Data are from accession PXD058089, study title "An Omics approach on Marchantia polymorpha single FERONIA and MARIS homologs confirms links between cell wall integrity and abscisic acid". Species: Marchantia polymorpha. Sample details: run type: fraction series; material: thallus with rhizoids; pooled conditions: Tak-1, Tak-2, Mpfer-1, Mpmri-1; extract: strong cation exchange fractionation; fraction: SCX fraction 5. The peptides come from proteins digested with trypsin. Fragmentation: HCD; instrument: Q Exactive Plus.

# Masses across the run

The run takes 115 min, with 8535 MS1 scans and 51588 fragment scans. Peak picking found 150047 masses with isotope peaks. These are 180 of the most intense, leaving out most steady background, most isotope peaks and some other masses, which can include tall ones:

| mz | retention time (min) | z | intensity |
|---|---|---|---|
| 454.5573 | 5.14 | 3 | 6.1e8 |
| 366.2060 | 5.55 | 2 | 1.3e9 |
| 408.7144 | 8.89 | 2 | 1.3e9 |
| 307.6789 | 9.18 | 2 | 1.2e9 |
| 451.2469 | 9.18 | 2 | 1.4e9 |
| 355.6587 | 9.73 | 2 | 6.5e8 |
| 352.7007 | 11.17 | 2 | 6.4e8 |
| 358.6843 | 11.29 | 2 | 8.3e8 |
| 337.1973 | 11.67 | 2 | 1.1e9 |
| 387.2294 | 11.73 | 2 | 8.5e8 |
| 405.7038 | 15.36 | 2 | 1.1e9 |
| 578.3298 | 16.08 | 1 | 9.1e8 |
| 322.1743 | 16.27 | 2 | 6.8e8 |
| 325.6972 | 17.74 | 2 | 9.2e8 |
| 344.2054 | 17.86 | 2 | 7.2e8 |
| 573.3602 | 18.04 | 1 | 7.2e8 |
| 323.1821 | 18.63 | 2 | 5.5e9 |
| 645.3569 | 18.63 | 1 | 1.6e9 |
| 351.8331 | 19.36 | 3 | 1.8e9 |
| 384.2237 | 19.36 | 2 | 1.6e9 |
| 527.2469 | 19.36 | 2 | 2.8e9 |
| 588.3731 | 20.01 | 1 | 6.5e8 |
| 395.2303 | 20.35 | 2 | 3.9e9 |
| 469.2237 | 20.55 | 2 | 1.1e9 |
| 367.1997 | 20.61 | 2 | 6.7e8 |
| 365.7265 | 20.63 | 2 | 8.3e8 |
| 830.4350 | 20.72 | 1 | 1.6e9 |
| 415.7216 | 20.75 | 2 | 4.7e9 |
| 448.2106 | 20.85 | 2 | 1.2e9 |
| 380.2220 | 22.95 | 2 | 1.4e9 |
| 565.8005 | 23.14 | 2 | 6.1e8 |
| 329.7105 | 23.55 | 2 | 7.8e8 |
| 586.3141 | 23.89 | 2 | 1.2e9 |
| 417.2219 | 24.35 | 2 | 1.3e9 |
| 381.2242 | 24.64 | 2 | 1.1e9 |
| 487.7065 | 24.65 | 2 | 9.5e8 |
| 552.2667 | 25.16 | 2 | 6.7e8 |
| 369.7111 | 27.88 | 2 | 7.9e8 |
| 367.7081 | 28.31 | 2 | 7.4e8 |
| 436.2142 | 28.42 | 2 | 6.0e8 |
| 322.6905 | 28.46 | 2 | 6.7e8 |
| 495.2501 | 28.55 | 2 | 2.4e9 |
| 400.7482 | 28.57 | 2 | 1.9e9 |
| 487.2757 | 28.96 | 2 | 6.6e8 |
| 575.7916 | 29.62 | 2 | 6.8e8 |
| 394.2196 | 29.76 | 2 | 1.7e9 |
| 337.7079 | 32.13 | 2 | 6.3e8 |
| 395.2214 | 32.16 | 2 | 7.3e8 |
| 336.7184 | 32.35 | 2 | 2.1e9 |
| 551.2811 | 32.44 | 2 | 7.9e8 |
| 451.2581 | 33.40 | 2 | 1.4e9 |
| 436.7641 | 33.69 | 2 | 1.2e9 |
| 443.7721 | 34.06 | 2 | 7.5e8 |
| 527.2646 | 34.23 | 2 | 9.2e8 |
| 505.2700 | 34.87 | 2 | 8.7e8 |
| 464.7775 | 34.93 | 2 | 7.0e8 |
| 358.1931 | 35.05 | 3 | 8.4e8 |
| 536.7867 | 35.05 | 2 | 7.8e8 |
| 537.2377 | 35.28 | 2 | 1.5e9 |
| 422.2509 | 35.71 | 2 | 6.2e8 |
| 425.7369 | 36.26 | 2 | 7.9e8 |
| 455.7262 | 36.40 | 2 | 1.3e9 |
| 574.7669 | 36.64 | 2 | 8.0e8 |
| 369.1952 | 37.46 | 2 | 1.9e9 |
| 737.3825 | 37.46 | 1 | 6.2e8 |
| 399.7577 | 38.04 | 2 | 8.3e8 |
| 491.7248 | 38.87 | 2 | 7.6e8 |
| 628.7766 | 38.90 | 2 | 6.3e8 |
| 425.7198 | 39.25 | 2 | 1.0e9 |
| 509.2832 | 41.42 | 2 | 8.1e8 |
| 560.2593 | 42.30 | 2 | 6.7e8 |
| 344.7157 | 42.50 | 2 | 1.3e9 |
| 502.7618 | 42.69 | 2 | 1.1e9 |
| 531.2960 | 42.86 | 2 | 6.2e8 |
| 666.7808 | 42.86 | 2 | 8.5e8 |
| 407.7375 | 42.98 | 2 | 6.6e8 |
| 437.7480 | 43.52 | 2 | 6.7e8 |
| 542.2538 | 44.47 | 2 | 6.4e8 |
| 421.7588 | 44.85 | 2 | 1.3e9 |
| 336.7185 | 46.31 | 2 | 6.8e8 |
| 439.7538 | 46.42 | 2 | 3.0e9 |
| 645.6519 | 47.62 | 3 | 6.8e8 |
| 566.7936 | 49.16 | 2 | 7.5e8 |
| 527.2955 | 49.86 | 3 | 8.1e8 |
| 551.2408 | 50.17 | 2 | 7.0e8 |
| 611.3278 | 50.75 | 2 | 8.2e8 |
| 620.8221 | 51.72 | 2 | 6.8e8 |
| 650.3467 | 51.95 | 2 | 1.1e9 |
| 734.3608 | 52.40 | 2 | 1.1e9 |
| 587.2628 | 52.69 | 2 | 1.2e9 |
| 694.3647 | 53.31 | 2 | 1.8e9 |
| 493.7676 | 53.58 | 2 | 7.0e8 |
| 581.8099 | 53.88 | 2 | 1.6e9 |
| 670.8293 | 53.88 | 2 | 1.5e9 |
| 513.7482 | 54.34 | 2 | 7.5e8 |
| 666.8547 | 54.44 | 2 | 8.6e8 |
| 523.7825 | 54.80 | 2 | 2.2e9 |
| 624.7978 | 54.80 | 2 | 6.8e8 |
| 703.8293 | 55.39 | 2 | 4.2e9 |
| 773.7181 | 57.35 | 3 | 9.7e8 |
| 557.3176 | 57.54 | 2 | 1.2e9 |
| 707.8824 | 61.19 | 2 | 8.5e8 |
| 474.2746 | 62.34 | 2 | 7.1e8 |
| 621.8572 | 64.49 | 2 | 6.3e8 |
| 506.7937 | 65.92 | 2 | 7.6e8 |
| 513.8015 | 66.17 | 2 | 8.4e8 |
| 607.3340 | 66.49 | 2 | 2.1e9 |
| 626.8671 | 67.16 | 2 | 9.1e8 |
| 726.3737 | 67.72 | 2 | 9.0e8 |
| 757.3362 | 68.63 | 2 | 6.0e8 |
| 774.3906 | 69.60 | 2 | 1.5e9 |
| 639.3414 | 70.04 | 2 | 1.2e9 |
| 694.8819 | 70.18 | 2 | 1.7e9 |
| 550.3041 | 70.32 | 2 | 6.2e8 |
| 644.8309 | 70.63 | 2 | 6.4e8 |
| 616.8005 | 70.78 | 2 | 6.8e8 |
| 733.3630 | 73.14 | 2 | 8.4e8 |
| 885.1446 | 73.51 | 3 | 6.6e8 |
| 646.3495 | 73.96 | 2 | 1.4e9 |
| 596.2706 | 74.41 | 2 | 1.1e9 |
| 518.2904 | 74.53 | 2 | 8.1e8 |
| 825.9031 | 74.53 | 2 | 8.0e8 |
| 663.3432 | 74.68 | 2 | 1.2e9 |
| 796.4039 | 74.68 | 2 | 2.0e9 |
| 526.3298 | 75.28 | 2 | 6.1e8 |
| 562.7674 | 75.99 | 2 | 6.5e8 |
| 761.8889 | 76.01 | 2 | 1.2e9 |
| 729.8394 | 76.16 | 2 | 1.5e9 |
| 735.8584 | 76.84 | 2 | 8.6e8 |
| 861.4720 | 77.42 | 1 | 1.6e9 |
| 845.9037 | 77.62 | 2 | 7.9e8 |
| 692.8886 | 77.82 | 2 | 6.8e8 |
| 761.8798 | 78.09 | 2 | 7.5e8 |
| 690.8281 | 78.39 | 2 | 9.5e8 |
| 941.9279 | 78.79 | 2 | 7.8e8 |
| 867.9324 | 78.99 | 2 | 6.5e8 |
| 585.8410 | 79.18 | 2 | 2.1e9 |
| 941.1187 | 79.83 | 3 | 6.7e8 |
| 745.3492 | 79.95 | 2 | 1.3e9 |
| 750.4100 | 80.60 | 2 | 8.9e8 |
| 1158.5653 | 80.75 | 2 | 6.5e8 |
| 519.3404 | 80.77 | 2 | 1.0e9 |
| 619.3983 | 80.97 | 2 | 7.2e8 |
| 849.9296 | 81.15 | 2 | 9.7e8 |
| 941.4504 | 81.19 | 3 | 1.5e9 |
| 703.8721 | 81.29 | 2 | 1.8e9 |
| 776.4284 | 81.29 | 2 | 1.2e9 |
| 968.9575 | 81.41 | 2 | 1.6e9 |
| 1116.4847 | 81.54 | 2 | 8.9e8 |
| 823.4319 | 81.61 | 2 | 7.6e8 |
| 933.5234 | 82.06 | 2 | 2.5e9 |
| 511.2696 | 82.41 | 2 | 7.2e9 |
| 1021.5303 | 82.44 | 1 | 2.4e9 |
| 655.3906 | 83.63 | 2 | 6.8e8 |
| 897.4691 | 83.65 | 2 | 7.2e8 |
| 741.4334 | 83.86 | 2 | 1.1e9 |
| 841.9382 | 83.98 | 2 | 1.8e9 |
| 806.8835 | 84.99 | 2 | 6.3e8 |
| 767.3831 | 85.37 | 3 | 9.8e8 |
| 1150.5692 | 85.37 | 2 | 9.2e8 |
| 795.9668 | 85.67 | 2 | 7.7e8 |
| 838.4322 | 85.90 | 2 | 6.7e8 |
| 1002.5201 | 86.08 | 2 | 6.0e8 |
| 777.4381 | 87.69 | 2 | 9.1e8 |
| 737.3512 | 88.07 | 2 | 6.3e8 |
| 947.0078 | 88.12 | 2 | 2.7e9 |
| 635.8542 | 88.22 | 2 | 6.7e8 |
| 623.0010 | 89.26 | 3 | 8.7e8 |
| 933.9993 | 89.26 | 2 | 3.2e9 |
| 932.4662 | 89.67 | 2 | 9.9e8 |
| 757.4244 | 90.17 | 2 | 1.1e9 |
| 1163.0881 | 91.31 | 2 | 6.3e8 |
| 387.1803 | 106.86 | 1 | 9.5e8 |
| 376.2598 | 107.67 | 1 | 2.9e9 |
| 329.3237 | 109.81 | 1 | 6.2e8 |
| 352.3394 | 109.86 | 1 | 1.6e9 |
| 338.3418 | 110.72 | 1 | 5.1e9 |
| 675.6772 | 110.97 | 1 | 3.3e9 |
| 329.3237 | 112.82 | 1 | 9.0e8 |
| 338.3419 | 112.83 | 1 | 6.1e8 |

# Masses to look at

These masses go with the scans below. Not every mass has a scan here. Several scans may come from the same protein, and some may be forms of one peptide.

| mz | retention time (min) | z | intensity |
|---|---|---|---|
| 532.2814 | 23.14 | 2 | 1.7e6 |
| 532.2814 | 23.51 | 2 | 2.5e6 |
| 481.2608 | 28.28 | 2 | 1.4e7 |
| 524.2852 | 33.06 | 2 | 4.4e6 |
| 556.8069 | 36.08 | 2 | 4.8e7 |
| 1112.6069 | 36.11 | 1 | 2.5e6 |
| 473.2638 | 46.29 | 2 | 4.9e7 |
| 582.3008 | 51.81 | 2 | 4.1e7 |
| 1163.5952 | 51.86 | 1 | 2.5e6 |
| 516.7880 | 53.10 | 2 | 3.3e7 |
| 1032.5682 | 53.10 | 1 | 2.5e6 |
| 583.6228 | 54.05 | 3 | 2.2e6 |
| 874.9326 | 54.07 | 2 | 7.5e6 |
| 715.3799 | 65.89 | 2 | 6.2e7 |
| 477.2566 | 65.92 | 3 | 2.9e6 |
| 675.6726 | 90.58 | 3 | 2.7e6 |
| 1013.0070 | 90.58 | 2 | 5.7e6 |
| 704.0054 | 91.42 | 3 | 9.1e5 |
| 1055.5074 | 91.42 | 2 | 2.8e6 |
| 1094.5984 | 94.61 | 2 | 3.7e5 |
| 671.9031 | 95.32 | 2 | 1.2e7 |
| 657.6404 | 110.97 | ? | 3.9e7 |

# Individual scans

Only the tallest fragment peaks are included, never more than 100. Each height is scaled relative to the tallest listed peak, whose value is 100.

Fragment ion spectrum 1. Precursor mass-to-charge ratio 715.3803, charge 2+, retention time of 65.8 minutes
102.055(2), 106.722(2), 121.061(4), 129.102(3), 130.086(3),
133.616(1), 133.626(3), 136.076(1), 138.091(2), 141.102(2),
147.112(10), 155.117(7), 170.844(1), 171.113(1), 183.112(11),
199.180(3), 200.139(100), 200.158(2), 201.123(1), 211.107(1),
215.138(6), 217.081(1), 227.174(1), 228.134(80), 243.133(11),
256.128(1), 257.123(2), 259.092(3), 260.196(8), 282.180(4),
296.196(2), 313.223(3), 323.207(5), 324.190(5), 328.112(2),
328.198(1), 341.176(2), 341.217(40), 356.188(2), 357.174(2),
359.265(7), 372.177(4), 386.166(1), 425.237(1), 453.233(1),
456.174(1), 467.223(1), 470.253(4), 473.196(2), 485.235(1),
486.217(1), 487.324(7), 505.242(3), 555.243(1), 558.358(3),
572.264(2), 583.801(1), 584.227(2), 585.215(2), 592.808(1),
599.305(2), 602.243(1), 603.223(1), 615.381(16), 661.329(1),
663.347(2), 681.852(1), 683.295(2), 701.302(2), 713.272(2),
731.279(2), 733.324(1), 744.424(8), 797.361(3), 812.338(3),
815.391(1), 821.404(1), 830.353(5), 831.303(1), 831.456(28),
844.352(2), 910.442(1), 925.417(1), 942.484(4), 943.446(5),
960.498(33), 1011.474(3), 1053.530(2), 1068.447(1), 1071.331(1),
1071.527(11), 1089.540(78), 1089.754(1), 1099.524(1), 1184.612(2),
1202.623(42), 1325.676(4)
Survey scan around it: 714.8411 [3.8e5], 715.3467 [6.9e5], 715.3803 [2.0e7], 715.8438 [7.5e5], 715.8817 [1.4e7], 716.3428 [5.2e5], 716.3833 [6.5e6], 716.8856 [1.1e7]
Fragment annotation: [(147.112, "y1"), (260.196, "y2"), (359.265, "y3"), (487.324, "y4"), (558.358, "y5"), (615.381, "y6"), (744.424, "y7"), (831.456, "y8"), (960.498, "y9"), (1089.540, "y10"), (1202.623, "y11"), (228.134, "b2"), (341.217, "b3"), (599.305, "b5"), (129.102, "y1-H2O"), (130.086, "y1-NH3"), (942.484, "y9-H2O"), (1071.527, "y10-H2O"), (1184.612, "y11-H2O"), (592.808, "y11-H2O²⁺"), (211.107, "b2-NH3"), (323.207, "b3-H2O"), (324.190, "b3-NH3"), (453.233, "b4-NH3"), (797.361, "b7-H2O"), (925.417, "b9-H2O"), (200.139, "a2"), (313.223, "a3"), (199.180, "internal LI-CO"), (215.138, "internal IE-CO"), (217.081, "internal ES"), (227.174, "internal LI"), (243.133, "internal IE"), (257.123, "internal GAQ"), (259.092, "internal EE"), (372.177, "internal IEE"), (386.166, "internal EGAQ"), (102.055, "imm(E)")]
Call: NLIEESEGAQVIK 0.99
Source protein: arginine--tRNA ligase (AXG93_3459s1170, A0A176W4C6)

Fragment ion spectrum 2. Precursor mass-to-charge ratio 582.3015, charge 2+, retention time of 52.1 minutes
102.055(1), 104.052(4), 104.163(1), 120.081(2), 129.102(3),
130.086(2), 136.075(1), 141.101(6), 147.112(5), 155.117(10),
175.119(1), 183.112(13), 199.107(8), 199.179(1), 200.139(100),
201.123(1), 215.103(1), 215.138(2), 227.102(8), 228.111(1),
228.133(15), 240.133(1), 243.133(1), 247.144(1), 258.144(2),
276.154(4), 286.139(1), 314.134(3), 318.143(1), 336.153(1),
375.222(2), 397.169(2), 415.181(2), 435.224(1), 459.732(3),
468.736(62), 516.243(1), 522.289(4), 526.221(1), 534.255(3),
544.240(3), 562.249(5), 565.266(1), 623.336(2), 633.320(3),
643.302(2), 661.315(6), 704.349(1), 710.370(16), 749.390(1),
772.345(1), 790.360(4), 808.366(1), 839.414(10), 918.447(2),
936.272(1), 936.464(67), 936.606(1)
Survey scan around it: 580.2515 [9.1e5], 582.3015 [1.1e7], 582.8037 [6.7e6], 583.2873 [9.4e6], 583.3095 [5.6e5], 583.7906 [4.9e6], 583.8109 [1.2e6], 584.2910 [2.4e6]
Fragment annotation: [(147.112, "y1"), (276.154, "y2"), (375.222, "y3"), (522.289, "y4"), (623.336, "y5"), (710.370, "y6"), (839.414, "y7"), (936.464, "y8"), (468.736, "y8²⁺"), (228.133, "b2"), (129.102, "y1-H2O"), (130.086, "y1-NH3"), (258.144, "y2-H2O"), (918.447, "y8-H2O"), (459.732, "y8-H2O²⁺"), (772.345, "b7-NH3"), (200.139, "a2"), (199.107, "internal PE-CO"), (227.102, "internal PE"), (247.144, "internal FV"), (314.134, "internal PES"), (318.143, "internal STF-H2O"), (336.153, "internal STF"), (415.181, "internal PEST"), (435.224, "internal STFV"), (562.249, "internal PESTF"), (661.315, "internal PESTFV"), (102.055, "imm(E)"), (120.081, "imm(F)")]
Call: NIPESTFVEK 0.99
Source protein: arginine--tRNA ligase (AXG93_3459s1170, A0A176W4C6)

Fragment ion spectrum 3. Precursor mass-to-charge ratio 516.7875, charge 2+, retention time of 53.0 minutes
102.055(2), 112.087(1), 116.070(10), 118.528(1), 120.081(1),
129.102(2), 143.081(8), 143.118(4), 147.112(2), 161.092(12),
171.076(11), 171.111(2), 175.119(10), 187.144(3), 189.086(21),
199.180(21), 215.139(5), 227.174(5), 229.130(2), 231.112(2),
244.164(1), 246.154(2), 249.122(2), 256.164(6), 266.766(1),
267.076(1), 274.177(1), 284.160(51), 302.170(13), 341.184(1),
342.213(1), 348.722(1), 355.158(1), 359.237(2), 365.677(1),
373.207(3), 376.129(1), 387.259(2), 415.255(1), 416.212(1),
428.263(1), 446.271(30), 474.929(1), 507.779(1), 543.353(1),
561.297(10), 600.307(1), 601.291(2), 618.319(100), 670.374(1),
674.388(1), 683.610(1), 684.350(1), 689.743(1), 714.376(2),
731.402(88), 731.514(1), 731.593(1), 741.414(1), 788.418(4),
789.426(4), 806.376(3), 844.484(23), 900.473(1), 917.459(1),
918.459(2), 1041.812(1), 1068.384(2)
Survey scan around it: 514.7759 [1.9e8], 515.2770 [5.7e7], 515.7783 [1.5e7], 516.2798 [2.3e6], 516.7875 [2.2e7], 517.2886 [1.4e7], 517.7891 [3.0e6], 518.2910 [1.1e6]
Fragment annotation: [(175.119, "y1"), (246.154, "y2"), (359.237, "y3"), (446.271, "y4"), (561.297, "y5"), (618.319, "y6"), (731.402, "y7"), (844.484, "y8"), (189.086, "b2"), (302.170, "b3"), (415.255, "b4"), (229.130, "y2-NH3"), (342.213, "y3-NH3"), (428.263, "y4-H2O"), (600.307, "y6-H2O"), (601.291, "y6-NH3"), (714.376, "y7-NH3"), (171.076, "b2-H2O"), (284.160, "b3-H2O"), (161.092, "a2"), (274.177, "a3"), (387.259, "a4"), (507.779, "precursor-H2O²⁺"), (143.118, "internal IG-CO"), (171.111, "internal IG"), (187.144, "internal TI-CO"), (199.180, "internal II-CO"), (215.139, "internal TI"), (227.174, "internal II"), (112.087, "imm(R-NH3)")]
Call: STIIGDSLAR 0.99
Source protein: arginine--tRNA ligase (AXG93_3459s1170, A0A176W4C6)

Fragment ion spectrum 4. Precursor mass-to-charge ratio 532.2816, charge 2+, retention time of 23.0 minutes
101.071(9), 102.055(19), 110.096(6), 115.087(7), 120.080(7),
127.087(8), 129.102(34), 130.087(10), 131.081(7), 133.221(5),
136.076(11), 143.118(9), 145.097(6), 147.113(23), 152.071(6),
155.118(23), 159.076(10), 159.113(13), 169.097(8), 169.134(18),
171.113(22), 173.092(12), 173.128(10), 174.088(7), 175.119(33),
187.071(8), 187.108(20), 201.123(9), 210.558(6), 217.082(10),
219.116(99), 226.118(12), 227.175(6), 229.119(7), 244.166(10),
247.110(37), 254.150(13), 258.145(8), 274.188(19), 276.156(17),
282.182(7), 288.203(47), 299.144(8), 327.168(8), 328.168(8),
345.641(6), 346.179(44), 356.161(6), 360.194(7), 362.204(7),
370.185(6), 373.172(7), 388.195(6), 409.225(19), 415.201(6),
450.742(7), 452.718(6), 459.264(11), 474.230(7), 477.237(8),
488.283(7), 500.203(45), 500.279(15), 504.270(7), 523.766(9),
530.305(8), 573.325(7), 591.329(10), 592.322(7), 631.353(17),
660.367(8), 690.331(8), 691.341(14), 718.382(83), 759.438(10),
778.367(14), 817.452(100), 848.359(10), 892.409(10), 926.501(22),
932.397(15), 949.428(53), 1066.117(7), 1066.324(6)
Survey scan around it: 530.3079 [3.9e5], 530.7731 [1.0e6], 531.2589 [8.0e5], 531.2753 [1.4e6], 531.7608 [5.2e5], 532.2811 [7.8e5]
Fragment annotation: [(175.119, "y1"), (274.188, "y2"), (530.305, "y4"), (631.353, "y5"), (718.382, "y6"), (817.452, "y7"), (409.225, "y7²⁺"), (247.110, "b2"), (346.179, "b3"), (282.182, "b3-CH4SO"), (328.168, "b3-H2O"), (415.201, "b4-H2O"), (219.116, "a2"), (500.279, "precursor-CH4SO²⁺"), (523.766, "precursor-NH3²⁺"), (101.071, "imm(Q)")]
Call: M[Oxidation]VVSTQQVR 0.99
Source protein: Uncharacterized protein (MARPO_0023s0050, A0A2R6XCG7)

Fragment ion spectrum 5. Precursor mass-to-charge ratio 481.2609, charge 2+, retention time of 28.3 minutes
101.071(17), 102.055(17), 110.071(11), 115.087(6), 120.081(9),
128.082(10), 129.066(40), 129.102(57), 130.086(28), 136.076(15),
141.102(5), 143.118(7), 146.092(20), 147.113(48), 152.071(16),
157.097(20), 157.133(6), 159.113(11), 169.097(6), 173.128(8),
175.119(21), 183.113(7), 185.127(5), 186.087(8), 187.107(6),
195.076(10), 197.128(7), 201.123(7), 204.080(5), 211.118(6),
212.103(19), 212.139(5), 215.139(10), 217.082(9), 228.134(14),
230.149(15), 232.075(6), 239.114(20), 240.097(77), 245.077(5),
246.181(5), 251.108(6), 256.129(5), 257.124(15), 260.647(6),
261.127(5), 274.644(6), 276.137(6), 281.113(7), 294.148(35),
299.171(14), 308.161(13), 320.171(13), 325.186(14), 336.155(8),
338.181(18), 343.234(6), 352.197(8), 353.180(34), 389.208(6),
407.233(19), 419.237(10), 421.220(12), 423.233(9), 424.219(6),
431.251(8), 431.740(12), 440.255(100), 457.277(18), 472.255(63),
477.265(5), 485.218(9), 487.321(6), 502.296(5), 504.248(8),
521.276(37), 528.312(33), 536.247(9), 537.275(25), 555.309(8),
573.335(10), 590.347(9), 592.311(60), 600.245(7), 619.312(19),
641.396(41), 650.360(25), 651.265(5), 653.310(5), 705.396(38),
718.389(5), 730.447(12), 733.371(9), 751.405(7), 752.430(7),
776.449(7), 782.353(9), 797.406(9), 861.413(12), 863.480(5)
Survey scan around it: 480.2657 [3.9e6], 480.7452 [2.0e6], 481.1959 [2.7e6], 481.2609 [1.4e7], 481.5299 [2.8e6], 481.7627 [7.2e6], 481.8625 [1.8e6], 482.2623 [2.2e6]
Fragment annotation: [(147.113, "y1"), (294.148, "y2"), (407.233, "y3"), (521.276, "y4"), (592.311, "y5"), (705.396, "y6"), (257.124, "b2"), (129.102, "y1-H2O"), (130.086, "y1-NH3"), (230.149, "y2-CH4SO"), (276.137, "y2-H2O"), (343.234, "y3-CH4SO"), (457.277, "y4-CH4SO"), (504.248, "y4-NH3"), (528.312, "y5-CH4SO"), (641.396, "y6-CH4SO"), (239.114, "b2-H2O"), (240.097, "b2-NH3"), (352.197, "b3-H2O"), (353.180, "b3-NH3"), (423.233, "b4-H2O"), (424.219, "b4-NH3"), (537.275, "b5-H2O"), (650.360, "b6-H2O"), (751.405, "b7-CH4SO"), (101.071, "a1"), (472.255, "precursor-H2O²⁺"), (299.171, "internal LAN")]
Call: QQLANLM[Oxidation]K 0.99
Source protein: arginine--tRNA ligase (AXG93_3459s1170, A0A176W4C6)
Likely interfering peptide: VSSVITGATK (2+), giving b2 187.107, y5 477.265, y6 590.347, y8 776.449, y9 863.480

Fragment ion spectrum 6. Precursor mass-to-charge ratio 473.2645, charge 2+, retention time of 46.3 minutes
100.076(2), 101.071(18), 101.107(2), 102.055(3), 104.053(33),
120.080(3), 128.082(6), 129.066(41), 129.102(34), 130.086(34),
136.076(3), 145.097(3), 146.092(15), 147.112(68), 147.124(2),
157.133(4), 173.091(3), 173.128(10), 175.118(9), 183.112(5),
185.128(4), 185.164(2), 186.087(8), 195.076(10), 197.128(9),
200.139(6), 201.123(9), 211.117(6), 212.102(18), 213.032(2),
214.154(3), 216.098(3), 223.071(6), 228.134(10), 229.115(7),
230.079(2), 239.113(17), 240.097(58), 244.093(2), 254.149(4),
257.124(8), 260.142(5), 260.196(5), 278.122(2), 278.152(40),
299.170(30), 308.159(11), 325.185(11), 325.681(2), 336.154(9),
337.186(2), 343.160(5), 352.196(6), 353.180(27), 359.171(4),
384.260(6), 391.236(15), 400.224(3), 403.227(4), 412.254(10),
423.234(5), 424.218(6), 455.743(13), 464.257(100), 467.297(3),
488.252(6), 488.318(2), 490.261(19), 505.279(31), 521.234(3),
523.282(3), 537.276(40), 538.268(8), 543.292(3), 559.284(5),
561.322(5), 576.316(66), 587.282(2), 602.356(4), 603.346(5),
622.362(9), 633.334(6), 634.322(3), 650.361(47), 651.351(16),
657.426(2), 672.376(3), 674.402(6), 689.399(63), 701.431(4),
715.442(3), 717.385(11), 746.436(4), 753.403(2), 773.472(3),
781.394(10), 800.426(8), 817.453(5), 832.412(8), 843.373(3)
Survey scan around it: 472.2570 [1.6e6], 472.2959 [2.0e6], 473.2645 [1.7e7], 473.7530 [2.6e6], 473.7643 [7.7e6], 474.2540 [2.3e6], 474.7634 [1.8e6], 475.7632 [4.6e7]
Relative to scan 5, this peptide measures about 15.99 Da lighter. Shared peaks include scan 5's b2 and y1. Shifted by that mass: that scan's y2 to 278.152, y3 to 391.236, y4 to 505.279, y5 to 576.316, y6 to 689.399.
Fragment annotation: [(147.112, "y1"), (278.152, "y2"), (391.236, "y3"), (505.279, "y4"), (576.316, "y5"), (689.399, "y6"), (817.453, "y7"), (257.124, "b2"), (129.102, "y1-H2O"), (130.086, "y1-NH3"), (260.142, "y2-H2O"), (488.252, "y4-NH3"), (559.284, "y5-NH3"), (672.376, "y6-NH3"), (800.426, "y7-NH3"), (239.113, "b2-H2O"), (240.097, "b2-NH3"), (352.196, "b3-H2O"), (353.180, "b3-NH3"), (423.234, "b4-H2O"), (424.218, "b4-NH3"), (537.276, "b5-H2O"), (650.361, "b6-H2O"), (781.394, "b7-H2O"), (101.071, "a1"), (464.257, "precursor-H2O²⁺"), (157.133, "internal LA-CO"), (185.128, "internal LA"), (186.087, "internal AN"), (200.139, "internal NL-CO"), (228.134, "internal NL"), (299.170, "internal LAN"), (359.171, "internal NLM"), (412.254, "internal LANL"), (101.107, "imm(K)"), (104.053, "imm(M)")]
Call: QQLANLMK 0.99
Source protein: arginine--tRNA ligase (AXG93_3459s1170, A0A176W4C6)

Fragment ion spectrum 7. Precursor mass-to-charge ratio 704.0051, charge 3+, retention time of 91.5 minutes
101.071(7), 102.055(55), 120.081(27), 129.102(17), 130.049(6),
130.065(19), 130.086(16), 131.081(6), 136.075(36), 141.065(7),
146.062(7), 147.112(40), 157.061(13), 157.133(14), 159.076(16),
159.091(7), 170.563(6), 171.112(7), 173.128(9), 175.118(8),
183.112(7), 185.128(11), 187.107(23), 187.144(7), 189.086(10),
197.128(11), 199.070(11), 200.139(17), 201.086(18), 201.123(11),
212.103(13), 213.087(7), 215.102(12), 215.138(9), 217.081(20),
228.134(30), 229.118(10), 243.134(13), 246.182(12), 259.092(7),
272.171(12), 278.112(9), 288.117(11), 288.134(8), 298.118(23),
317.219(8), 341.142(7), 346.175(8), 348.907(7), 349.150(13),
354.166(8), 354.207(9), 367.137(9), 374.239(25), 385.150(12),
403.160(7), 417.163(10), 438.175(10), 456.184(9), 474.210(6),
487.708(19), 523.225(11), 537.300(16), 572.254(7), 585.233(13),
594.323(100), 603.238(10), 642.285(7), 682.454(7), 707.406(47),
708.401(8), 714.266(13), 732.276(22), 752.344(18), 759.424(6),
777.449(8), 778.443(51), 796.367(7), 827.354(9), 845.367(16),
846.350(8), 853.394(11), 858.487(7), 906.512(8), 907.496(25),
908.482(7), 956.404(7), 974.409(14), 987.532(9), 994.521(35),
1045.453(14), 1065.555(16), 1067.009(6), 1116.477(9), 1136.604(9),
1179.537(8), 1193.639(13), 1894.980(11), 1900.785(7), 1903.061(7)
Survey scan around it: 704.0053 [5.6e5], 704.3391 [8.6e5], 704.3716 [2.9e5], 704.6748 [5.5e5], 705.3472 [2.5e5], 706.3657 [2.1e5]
Fragment annotation: [(147.112, "y1"), (246.182, "y2"), (317.219, "y3"), (374.239, "y4"), (537.300, "y5"), (594.323, "y6"), (707.406, "y7"), (354.207, "y7²⁺"), (778.443, "y8"), (907.496, "y9"), (994.521, "y10"), (1065.555, "y11"), (1136.604, "y12"), (403.160, "b3"), (603.238, "b5"), (732.276, "b6"), (845.367, "b7"), (974.409, "b8"), (1045.453, "b9"), (1116.477, "b10"), (129.102, "y1-H2O"), (130.086, "y1-NH3"), (298.118, "b2-H2O"), (385.150, "b3-H2O"), (456.184, "b4-H2O"), (585.233, "b5-H2O"), (714.266, "b6-H2O"), (827.354, "b7-H2O"), (956.404, "b8-H2O"), (102.055, "a1"), (288.134, "a2"), (131.081, "internal SA-CO"), (141.065, "internal SA-H2O"), (157.133, "internal AL-CO"), (159.076, "internal SA"), (171.112, "internal LG"), (185.128, "internal AL"), (189.086, "internal SE-CO"), (199.070, "internal SE-H2O"), (201.086, "internal AE"), (215.138, "internal EL-CO"), (217.081, "internal SE"), (228.134, "internal GAV"), (243.134, "internal EL"), (259.092, "internal EE"), (278.112, "internal GYG"), (288.117, "internal SAE"), (349.150, "internal GYGA"), (417.163, "internal SAEE"), (136.075, "imm(Y)"), (159.091, "imm(W)")]
Call: EWSAEELEAASEALGYGAVK 0.99
Source protein: arginine--tRNA ligase (AXG93_3459s1170, A0A176W4C6)

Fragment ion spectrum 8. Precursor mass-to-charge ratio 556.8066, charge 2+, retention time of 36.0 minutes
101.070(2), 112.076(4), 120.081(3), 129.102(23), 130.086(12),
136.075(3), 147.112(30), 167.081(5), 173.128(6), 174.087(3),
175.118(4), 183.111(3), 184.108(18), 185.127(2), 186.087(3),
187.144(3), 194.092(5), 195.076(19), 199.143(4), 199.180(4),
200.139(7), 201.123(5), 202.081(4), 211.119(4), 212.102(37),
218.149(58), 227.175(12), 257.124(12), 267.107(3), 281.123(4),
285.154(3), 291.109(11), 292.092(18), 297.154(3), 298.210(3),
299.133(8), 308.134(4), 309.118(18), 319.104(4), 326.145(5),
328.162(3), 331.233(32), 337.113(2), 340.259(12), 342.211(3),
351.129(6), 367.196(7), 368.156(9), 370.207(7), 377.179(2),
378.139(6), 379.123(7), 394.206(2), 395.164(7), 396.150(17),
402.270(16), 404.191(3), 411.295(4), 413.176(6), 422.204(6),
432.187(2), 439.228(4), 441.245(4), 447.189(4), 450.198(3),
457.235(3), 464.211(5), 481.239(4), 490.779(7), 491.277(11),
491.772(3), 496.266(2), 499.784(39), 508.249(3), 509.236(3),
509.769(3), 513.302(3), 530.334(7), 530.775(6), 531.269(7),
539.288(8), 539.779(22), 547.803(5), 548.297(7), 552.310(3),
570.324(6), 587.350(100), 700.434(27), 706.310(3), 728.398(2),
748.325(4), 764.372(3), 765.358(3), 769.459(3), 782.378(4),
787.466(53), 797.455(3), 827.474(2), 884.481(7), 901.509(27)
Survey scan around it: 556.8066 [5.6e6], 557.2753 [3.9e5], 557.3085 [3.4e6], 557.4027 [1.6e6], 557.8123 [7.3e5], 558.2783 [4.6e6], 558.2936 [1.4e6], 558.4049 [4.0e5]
Fragment annotation: [(147.112, "y1"), (218.149, "y2"), (331.233, "y3"), (402.270, "y4"), (530.334, "y5"), (587.350, "y6"), (700.434, "y7"), (787.466, "y8"), (901.509, "y9"), (499.784, "y10²⁺"), (212.102, "b2"), (326.145, "b3"), (413.176, "b4"), (782.378, "b8"), (129.102, "y1-H2O"), (130.086, "y1-NH3"), (200.139, "y2-H2O"), (201.123, "y2-NH3"), (513.302, "y5-NH3"), (570.324, "y6-NH3"), (342.211, "y7-NH3²⁺"), (769.459, "y8-H2O"), (884.481, "y9-NH3"), (490.779, "y10-H2O²⁺"), (194.092, "b2-H2O"), (195.076, "b2-NH3"), (308.134, "b3-H2O"), (309.118, "b3-NH3"), (395.164, "b4-H2O"), (396.150, "b4-NH3"), (508.249, "b5-H2O"), (509.236, "b5-NH3"), (764.372, "b8-H2O"), (765.358, "b8-NH3"), (184.108, "a2"), (547.803, "precursor-H2O²⁺"), (548.297, "precursor-NH3²⁺"), (174.087, "internal NS-CO"), (185.127, "internal AI"), (186.087, "internal GQ"), (202.081, "internal NS"), (257.124, "internal GQA"), (281.123, "internal PNS-H2O"), (299.133, "internal PNS"), (370.207, "internal IGQA"), (101.070, "imm(Q)")]
Call: NPNSIGQAIAK 0.99
Source protein: arginine--tRNA ligase (AXG93_3459s1170, A0A176W4C6)

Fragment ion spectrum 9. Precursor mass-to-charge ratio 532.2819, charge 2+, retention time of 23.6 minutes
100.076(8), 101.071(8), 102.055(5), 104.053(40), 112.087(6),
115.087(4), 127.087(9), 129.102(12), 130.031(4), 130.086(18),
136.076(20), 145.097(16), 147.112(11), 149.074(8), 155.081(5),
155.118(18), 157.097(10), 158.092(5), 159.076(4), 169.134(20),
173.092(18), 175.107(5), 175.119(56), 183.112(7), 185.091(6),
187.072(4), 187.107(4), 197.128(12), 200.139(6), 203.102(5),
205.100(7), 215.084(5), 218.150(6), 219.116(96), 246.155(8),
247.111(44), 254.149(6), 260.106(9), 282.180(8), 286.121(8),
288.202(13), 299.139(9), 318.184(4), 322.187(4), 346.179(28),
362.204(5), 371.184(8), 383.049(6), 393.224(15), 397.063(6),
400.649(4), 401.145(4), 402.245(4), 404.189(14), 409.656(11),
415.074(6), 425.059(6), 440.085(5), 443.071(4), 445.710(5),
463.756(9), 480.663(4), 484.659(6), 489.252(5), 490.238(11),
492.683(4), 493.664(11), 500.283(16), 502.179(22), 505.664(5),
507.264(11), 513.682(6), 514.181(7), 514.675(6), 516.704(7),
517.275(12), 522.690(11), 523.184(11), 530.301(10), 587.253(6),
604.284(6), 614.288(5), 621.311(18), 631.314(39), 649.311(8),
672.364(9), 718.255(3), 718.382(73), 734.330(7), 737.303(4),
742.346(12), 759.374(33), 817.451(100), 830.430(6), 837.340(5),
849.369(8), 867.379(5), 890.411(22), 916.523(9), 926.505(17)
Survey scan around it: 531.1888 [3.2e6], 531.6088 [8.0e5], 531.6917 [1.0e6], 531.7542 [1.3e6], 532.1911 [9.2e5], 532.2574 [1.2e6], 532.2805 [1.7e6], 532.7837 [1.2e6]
The same precursor as scan 4. The peaks in common include scan 4's b2, b3, y1, y4, y6 and y7.
Fragment annotation: [(175.119, "y1"), (402.245, "y3"), (530.301, "y4"), (718.382, "y6"), (817.451, "y7"), (916.523, "y8"), (247.111, "b2"), (346.179, "b3"), (158.092, "y1-NH3"), (183.112, "b2-CH4SO"), (282.180, "b3-CH4SO"), (219.116, "a2"), (318.184, "a3"), (500.283, "precursor-CH4SO²⁺"), (101.071, "imm(Q)"), (104.053, "imm(M)"), (112.087, "imm(R-NH3)")]
Call: M[Oxidation]VVSTQQVR 0.99
Source protein: Uncharacterized protein (MARPO_0023s0050, A0A2R6XCG7)
Likely interfering peptide: ATMQNLNDR (2+), giving b2 173.092, y3 404.189, y4 517.275, y5 631.314, y6 759.374, y7 890.411

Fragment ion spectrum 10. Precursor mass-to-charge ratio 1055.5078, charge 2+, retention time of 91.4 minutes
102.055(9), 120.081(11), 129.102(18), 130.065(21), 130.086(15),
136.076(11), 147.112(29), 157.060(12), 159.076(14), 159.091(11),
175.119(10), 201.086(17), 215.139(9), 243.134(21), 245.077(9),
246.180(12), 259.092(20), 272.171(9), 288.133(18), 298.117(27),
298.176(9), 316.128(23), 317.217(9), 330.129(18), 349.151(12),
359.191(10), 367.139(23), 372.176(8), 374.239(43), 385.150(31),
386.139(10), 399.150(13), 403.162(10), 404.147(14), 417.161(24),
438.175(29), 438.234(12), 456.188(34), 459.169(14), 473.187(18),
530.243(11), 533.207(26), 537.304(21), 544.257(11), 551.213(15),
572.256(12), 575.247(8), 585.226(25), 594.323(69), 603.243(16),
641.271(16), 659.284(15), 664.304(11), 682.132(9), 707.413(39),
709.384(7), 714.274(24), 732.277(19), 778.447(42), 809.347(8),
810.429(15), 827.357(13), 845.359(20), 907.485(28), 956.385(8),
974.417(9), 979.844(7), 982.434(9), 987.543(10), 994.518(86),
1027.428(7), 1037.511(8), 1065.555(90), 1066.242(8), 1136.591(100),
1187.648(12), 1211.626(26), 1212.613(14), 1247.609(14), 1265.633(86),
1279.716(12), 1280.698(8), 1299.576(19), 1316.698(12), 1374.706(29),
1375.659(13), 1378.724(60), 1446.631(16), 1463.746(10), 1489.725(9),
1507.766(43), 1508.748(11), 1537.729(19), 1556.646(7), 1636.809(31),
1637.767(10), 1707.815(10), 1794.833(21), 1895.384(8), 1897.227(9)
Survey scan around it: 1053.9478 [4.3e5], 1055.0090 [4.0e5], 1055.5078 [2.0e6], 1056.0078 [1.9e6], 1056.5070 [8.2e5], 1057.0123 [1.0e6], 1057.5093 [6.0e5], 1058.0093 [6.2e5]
The same neutral mass as scan 7, in a different charge state and at about the same time. The peaks in common include scan 7's y5, y6, y7, y8, y9, y10, y11 and y12.
Fragment annotation: [(147.112, "y1"), (246.180, "y2"), (317.217, "y3"), (374.239, "y4"), (537.304, "y5"), (594.323, "y6"), (707.413, "y7"), (778.447, "y8"), (907.485, "y9"), (994.518, "y10"), (1065.555, "y11"), (1136.591, "y12"), (1265.633, "y13"), (1378.724, "y14"), (1507.766, "y15"), (1636.809, "y16"), (1707.815, "y17"), (316.128, "b2"), (403.162, "b3"), (603.243, "b5"), (732.277, "b6"), (845.359, "b7"), (974.417, "b8"), (129.102, "y1-H2O"), (130.086, "y1-NH3"), (1247.609, "y13-H2O"), (1489.725, "y15-H2O"), (298.117, "b2-H2O"), (385.150, "b3-H2O"), (456.188, "b4-H2O"), (585.226, "b5-H2O"), (714.274, "b6-H2O"), (827.357, "b7-H2O"), (956.385, "b8-H2O"), (1027.428, "b9-H2O"), (102.055, "a1"), (288.133, "a2"), (575.247, "a5"), (159.076, "internal SA"), (201.086, "internal AE"), (215.139, "internal EL-CO"), (243.134, "internal EL"), (259.092, "internal EE"), (330.129, "internal AEE"), (349.151, "internal GYGA"), (372.176, "internal EEL"), (417.161, "internal SAEE"), (136.076, "imm(Y)"), (159.091, "imm(W)")]
Call: EWSAEELEAASEALGYGAVK 0.99
Source protein: arginine--tRNA ligase (AXG93_3459s1170, A0A176W4C6)

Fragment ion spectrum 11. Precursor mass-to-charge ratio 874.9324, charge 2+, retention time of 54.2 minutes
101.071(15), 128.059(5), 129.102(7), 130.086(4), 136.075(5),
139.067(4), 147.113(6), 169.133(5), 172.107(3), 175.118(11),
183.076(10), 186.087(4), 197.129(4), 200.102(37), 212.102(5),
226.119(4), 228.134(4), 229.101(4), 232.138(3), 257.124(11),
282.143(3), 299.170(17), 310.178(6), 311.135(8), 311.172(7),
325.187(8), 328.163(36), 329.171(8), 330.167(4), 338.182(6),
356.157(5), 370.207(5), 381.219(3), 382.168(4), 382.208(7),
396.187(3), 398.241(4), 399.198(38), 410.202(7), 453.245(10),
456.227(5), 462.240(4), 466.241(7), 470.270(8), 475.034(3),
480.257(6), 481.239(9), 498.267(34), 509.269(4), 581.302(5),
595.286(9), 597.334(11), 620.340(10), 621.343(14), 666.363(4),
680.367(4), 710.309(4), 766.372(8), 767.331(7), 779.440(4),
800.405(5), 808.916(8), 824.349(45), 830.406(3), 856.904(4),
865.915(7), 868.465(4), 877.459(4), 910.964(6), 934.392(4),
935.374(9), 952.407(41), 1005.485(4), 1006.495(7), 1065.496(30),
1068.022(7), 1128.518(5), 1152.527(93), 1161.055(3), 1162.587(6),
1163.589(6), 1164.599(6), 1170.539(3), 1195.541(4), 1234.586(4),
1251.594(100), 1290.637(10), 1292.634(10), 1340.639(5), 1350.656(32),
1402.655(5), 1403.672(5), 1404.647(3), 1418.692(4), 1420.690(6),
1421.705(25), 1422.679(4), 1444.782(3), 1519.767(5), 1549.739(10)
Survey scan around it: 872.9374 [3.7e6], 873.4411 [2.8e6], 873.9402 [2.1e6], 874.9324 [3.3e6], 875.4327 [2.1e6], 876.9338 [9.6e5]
Fragment annotation: [(175.118, "y1"), (338.182, "y2"), (466.241, "y3"), (595.286, "y4"), (710.309, "y5"), (767.331, "y6"), (824.349, "y7"), (952.407, "y8"), (1065.496, "y9"), (1152.527, "y10"), (1251.594, "y11"), (1350.656, "y12"), (1421.705, "y13"), (200.102, "b2"), (328.163, "b3"), (399.198, "b4"), (498.267, "b5"), (597.334, "b6"), (934.392, "y8-H2O"), (766.372, "y14-H2O²⁺"), (830.406, "y15-H2O²⁺"), (183.076, "b2-NH3"), (311.135, "b3-NH3"), (382.168, "b4-NH3"), (480.257, "b5-H2O"), (481.239, "b5-NH3"), (779.440, "b8-H2O"), (172.107, "a2"), (470.270, "a5"), (186.087, "internal QG"), (257.124, "internal QQ"), (299.170, "internal QAV"), (398.241, "internal QAVV"), (101.071, "imm(Q)"), (136.075, "imm(Y)")]
Call: AQQAVVSLQGGDEQYR 0.99
Source protein: arginine--tRNA ligase (AXG93_3459s1170, A0A176W4C6)

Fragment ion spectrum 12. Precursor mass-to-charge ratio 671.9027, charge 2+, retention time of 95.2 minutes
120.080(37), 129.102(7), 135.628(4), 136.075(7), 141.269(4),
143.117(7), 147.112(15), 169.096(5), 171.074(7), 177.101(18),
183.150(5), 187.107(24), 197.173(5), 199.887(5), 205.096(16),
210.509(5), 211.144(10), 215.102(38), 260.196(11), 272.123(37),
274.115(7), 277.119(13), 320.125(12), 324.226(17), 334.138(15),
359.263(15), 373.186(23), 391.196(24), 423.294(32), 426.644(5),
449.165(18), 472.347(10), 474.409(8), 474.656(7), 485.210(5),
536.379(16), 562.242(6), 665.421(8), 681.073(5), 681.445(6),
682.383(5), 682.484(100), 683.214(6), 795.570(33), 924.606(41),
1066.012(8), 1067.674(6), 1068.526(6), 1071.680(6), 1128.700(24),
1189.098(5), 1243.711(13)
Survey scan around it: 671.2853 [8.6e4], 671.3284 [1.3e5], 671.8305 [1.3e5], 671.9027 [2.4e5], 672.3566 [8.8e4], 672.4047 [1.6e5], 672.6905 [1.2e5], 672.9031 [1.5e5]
Fragment annotation: [(147.112, "y1"), (260.196, "y2"), (359.263, "y3"), (472.347, "y4"), (682.484, "y6"), (795.570, "y7"), (924.606, "y8"), (1071.680, "y9"), (1128.700, "y10"), (215.102, "b2"), (272.123, "b3"), (129.102, "y1-H2O"), (187.107, "a2"), (177.101, "internal GF-CO"), (183.150, "internal IP-CO"), (205.096, "internal GF"), (211.144, "internal IP"), (277.119, "internal FE"), (320.125, "internal DGF"), (324.226, "internal IPL"), (334.138, "internal GFE"), (423.294, "internal PLIV"), (449.165, "internal DGFE"), (536.379, "internal PLIVI"), (120.080, "imm(F)")]
Call: VDGFEIPLIVIK 0.99
Source protein: arginine--tRNA ligase (AXG93_3459s1170, A0A176W4C6)

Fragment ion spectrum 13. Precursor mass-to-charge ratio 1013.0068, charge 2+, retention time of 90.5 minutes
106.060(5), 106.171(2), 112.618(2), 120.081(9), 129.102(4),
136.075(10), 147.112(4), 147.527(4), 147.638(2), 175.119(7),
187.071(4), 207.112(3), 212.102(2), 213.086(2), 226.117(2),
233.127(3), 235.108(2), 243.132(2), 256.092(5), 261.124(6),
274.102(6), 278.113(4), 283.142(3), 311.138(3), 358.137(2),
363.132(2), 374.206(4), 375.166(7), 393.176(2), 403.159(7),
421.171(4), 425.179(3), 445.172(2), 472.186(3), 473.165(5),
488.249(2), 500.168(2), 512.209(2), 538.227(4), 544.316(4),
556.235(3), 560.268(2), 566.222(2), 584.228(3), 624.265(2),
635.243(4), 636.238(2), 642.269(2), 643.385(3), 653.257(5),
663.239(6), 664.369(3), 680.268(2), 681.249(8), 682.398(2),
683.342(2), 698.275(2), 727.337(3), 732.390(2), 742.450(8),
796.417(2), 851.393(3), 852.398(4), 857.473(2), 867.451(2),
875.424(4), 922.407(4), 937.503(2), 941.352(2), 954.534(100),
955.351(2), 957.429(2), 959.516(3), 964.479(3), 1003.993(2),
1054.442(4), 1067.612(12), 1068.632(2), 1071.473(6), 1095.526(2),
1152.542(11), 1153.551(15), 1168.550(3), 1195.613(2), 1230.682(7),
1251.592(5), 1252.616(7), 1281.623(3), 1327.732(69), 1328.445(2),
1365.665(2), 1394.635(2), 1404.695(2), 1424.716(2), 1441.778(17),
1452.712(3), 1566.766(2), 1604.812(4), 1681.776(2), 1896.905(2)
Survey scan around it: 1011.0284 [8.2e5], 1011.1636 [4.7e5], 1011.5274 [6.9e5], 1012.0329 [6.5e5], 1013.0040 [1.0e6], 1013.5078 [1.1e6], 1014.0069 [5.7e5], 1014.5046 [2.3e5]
Fragment annotation: [(175.119, "y1"), (544.316, "y4"), (643.385, "y5"), (742.450, "y6"), (857.473, "y7"), (954.534, "y8"), (1067.612, "y9"), (1230.682, "y10"), (1327.732, "y11"), (664.369, "y11²⁺"), (1441.778, "y12"), (1604.812, "y13"), (187.071, "b2"), (274.102, "b3"), (421.171, "b4"), (584.228, "b5"), (698.275, "b6"), (1071.473, "b9"), (937.503, "y8-NH3"), (867.451, "y14-H2O²⁺"), (256.092, "b3-H2O"), (403.159, "b4-H2O"), (566.222, "b5-H2O"), (680.268, "b6-H2O"), (681.249, "b6-NH3"), (941.352, "b8-NH3"), (1054.442, "b9-NH3"), (393.176, "a4"), (556.235, "a5"), (1003.993, "precursor-H2O²⁺"), (207.112, "internal SF-CO"), (212.102, "internal NP"), (213.086, "internal PD"), (233.127, "internal PY-CO"), (235.108, "internal SF"), (261.124, "internal PY"), (278.113, "internal YN"), (283.142, "internal FY-CO"), (311.138, "internal FY"), (374.206, "internal PYI"), (375.166, "internal YNP"), (425.179, "internal FYN"), (488.249, "internal NPYI"), (512.209, "internal SFYN"), (538.227, "internal YNPY"), (120.081, "imm(F)"), (136.075, "imm(Y)")]
Call: GESFYNPYIPDVVQQLR 0.99
Source protein: arginine--tRNA ligase (AXG93_3459s1170, A0A176W4C6)

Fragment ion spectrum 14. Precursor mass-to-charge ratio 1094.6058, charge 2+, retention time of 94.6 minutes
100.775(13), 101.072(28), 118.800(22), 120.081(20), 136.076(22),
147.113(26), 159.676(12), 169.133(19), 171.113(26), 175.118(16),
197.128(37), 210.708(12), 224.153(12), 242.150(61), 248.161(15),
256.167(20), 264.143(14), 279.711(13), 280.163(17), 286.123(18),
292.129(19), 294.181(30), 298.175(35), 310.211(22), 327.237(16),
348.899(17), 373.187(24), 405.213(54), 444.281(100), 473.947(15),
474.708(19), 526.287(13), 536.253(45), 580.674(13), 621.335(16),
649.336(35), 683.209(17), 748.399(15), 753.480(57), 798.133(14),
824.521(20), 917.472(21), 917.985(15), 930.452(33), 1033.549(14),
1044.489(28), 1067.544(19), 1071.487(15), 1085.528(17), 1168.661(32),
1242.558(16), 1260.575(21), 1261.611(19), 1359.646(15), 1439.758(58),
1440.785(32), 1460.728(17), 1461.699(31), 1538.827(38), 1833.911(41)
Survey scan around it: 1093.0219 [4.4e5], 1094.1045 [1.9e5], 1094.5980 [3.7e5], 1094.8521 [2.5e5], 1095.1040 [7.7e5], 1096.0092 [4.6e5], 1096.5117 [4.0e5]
Fragment annotation: [(147.113, "y1"), (248.161, "y2"), (444.281, "y4"), (753.480, "y7"), (824.521, "y8"), (1168.661, "y11"), (405.213, "b3"), (536.253, "b4"), (649.336, "b5"), (748.399, "b6"), (280.163, "internal PVT-H2O"), (298.175, "internal PVT"), (310.211, "internal PVL"), (373.187, "internal QML"), (101.072, "imm(Q)"), (136.076, "imm(Y)")]
Call: IYQMLVNGVGTWAPVLPVTK with an M+2 precursor 0.65; or IYQMLVN[Deamidated]GVGTWAPVLPVTK with an M+1 precursor 0.30
A deamidated peptide is hard to tell from a heavier isotope of the unmodified one.
Source protein: arginine--tRNA ligase (AXG93_3459s1170, A0A176W4C6)

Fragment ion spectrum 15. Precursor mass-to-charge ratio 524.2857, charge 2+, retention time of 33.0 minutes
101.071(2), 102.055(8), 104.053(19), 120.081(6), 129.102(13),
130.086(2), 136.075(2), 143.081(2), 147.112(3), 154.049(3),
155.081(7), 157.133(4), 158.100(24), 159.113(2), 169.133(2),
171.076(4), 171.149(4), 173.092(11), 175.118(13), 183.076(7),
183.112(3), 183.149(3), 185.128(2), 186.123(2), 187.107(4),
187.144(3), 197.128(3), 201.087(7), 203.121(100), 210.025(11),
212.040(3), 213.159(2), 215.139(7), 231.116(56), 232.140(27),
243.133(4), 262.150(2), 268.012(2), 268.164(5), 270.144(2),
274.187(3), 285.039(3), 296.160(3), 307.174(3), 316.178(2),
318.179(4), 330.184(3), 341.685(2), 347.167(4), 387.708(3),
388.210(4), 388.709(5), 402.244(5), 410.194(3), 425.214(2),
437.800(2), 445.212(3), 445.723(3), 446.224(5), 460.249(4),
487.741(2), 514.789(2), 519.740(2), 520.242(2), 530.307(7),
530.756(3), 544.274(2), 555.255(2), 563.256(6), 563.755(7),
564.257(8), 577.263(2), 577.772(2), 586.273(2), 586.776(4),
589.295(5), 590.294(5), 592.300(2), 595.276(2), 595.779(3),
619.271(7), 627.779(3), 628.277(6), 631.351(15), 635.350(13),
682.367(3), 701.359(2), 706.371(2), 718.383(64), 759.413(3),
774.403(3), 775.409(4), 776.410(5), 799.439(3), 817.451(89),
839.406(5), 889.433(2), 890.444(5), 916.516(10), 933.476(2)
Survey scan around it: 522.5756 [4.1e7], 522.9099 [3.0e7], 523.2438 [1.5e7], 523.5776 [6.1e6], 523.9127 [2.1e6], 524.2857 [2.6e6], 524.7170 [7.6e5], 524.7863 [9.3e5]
Compared with scan 4, this peptide measures about 15.99 Da lighter. Shared peaks include scan 4's y1, y2, y4, y5, y6 and y7. Shifted by that mass: that scan's b2 to 231.116, b3 to 330.184.
Fragment annotation: [(175.118, "y1"), (274.187, "y2"), (402.244, "y3"), (530.307, "y4"), (631.351, "y5"), (316.178, "y5²⁺"), (718.383, "y6"), (817.451, "y7"), (916.516, "y8"), (231.116, "b2"), (330.184, "b3"), (307.174, "y5-H2O²⁺"), (701.359, "y6-NH3"), (799.439, "y7-H2O"), (203.121, "a2"), (159.113, "internal VS-CO"), (187.107, "internal VS"), (101.071, "imm(Q)"), (104.053, "imm(M)")]
Call: MVVSTQQVR 0.99
Source protein: Uncharacterized protein (MARPO_0023s0050, A0A2R6XCG7)

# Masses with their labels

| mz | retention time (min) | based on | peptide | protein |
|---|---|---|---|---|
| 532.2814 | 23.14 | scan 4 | M[Oxidation]VVSTQQVR | Uncharacterized protein (A0A2R6XCG7) |
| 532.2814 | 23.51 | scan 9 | M[Oxidation]VVSTQQVR | Uncharacterized protein (A0A2R6XCG7) |
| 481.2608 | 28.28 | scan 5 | QQLANLM[Oxidation]K | arginine--tRNA ligase (A0A176W4C6) |
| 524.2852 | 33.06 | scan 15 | MVVSTQQVR | Uncharacterized protein (A0A2R6XCG7) |
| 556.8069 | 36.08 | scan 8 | NPNSIGQAIAK | arginine--tRNA ligase (A0A176W4C6) |
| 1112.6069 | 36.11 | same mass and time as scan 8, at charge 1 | NPNSIGQAIAK | arginine--tRNA ligase (A0A176W4C6) |
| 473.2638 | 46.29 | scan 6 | QQLANLMK | arginine--tRNA ligase (A0A176W4C6) |
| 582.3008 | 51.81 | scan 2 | NIPESTFVEK | arginine--tRNA ligase (A0A176W4C6) |
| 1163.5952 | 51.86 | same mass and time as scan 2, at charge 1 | NIPESTFVEK | arginine--tRNA ligase (A0A176W4C6) |
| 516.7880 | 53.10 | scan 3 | STIIGDSLAR | arginine--tRNA ligase (A0A176W4C6) |
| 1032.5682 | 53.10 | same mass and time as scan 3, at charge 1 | STIIGDSLAR | arginine--tRNA ligase (A0A176W4C6) |
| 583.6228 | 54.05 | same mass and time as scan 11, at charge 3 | AQQAVVSLQGGDEQYR | arginine--tRNA ligase (A0A176W4C6) |
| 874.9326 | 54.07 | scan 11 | AQQAVVSLQGGDEQYR | arginine--tRNA ligase (A0A176W4C6) |
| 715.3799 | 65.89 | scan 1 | NLIEESEGAQVIK | arginine--tRNA ligase (A0A176W4C6) |
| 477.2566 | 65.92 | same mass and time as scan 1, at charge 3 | NLIEESEGAQVIK | arginine--tRNA ligase (A0A176W4C6) |
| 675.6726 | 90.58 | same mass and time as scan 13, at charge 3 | GESFYNPYIPDVVQQLR | arginine--tRNA ligase (A0A176W4C6) |
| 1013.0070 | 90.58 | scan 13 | GESFYNPYIPDVVQQLR | arginine--tRNA ligase (A0A176W4C6) |
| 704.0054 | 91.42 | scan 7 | EWSAEELEAASEALGYGAVK | arginine--tRNA ligase (A0A176W4C6) |
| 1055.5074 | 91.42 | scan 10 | EWSAEELEAASEALGYGAVK | arginine--tRNA ligase (A0A176W4C6) |
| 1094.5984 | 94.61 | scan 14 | IYQMLVNGVGTWAPVLPVTK with an M+2 precursor (uncertain) | arginine--tRNA ligase (A0A176W4C6) |
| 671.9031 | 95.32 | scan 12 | VDGFEIPLIVIK | arginine--tRNA ligase (A0A176W4C6) |
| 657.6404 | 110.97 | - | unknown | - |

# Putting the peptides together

- Scans 1, 2, 3, 5, 6, 7, 8, 10, 11, 12, 13 and 14: 10 peptides of arginine--tRNA ligase (AXG93_3459s1170, A0A176W4C6). These scans cover residues 104-111, 160-180, 202-221, 242-251, 319-334, 363-379, 382-406 and 516-535 of its 680 residues.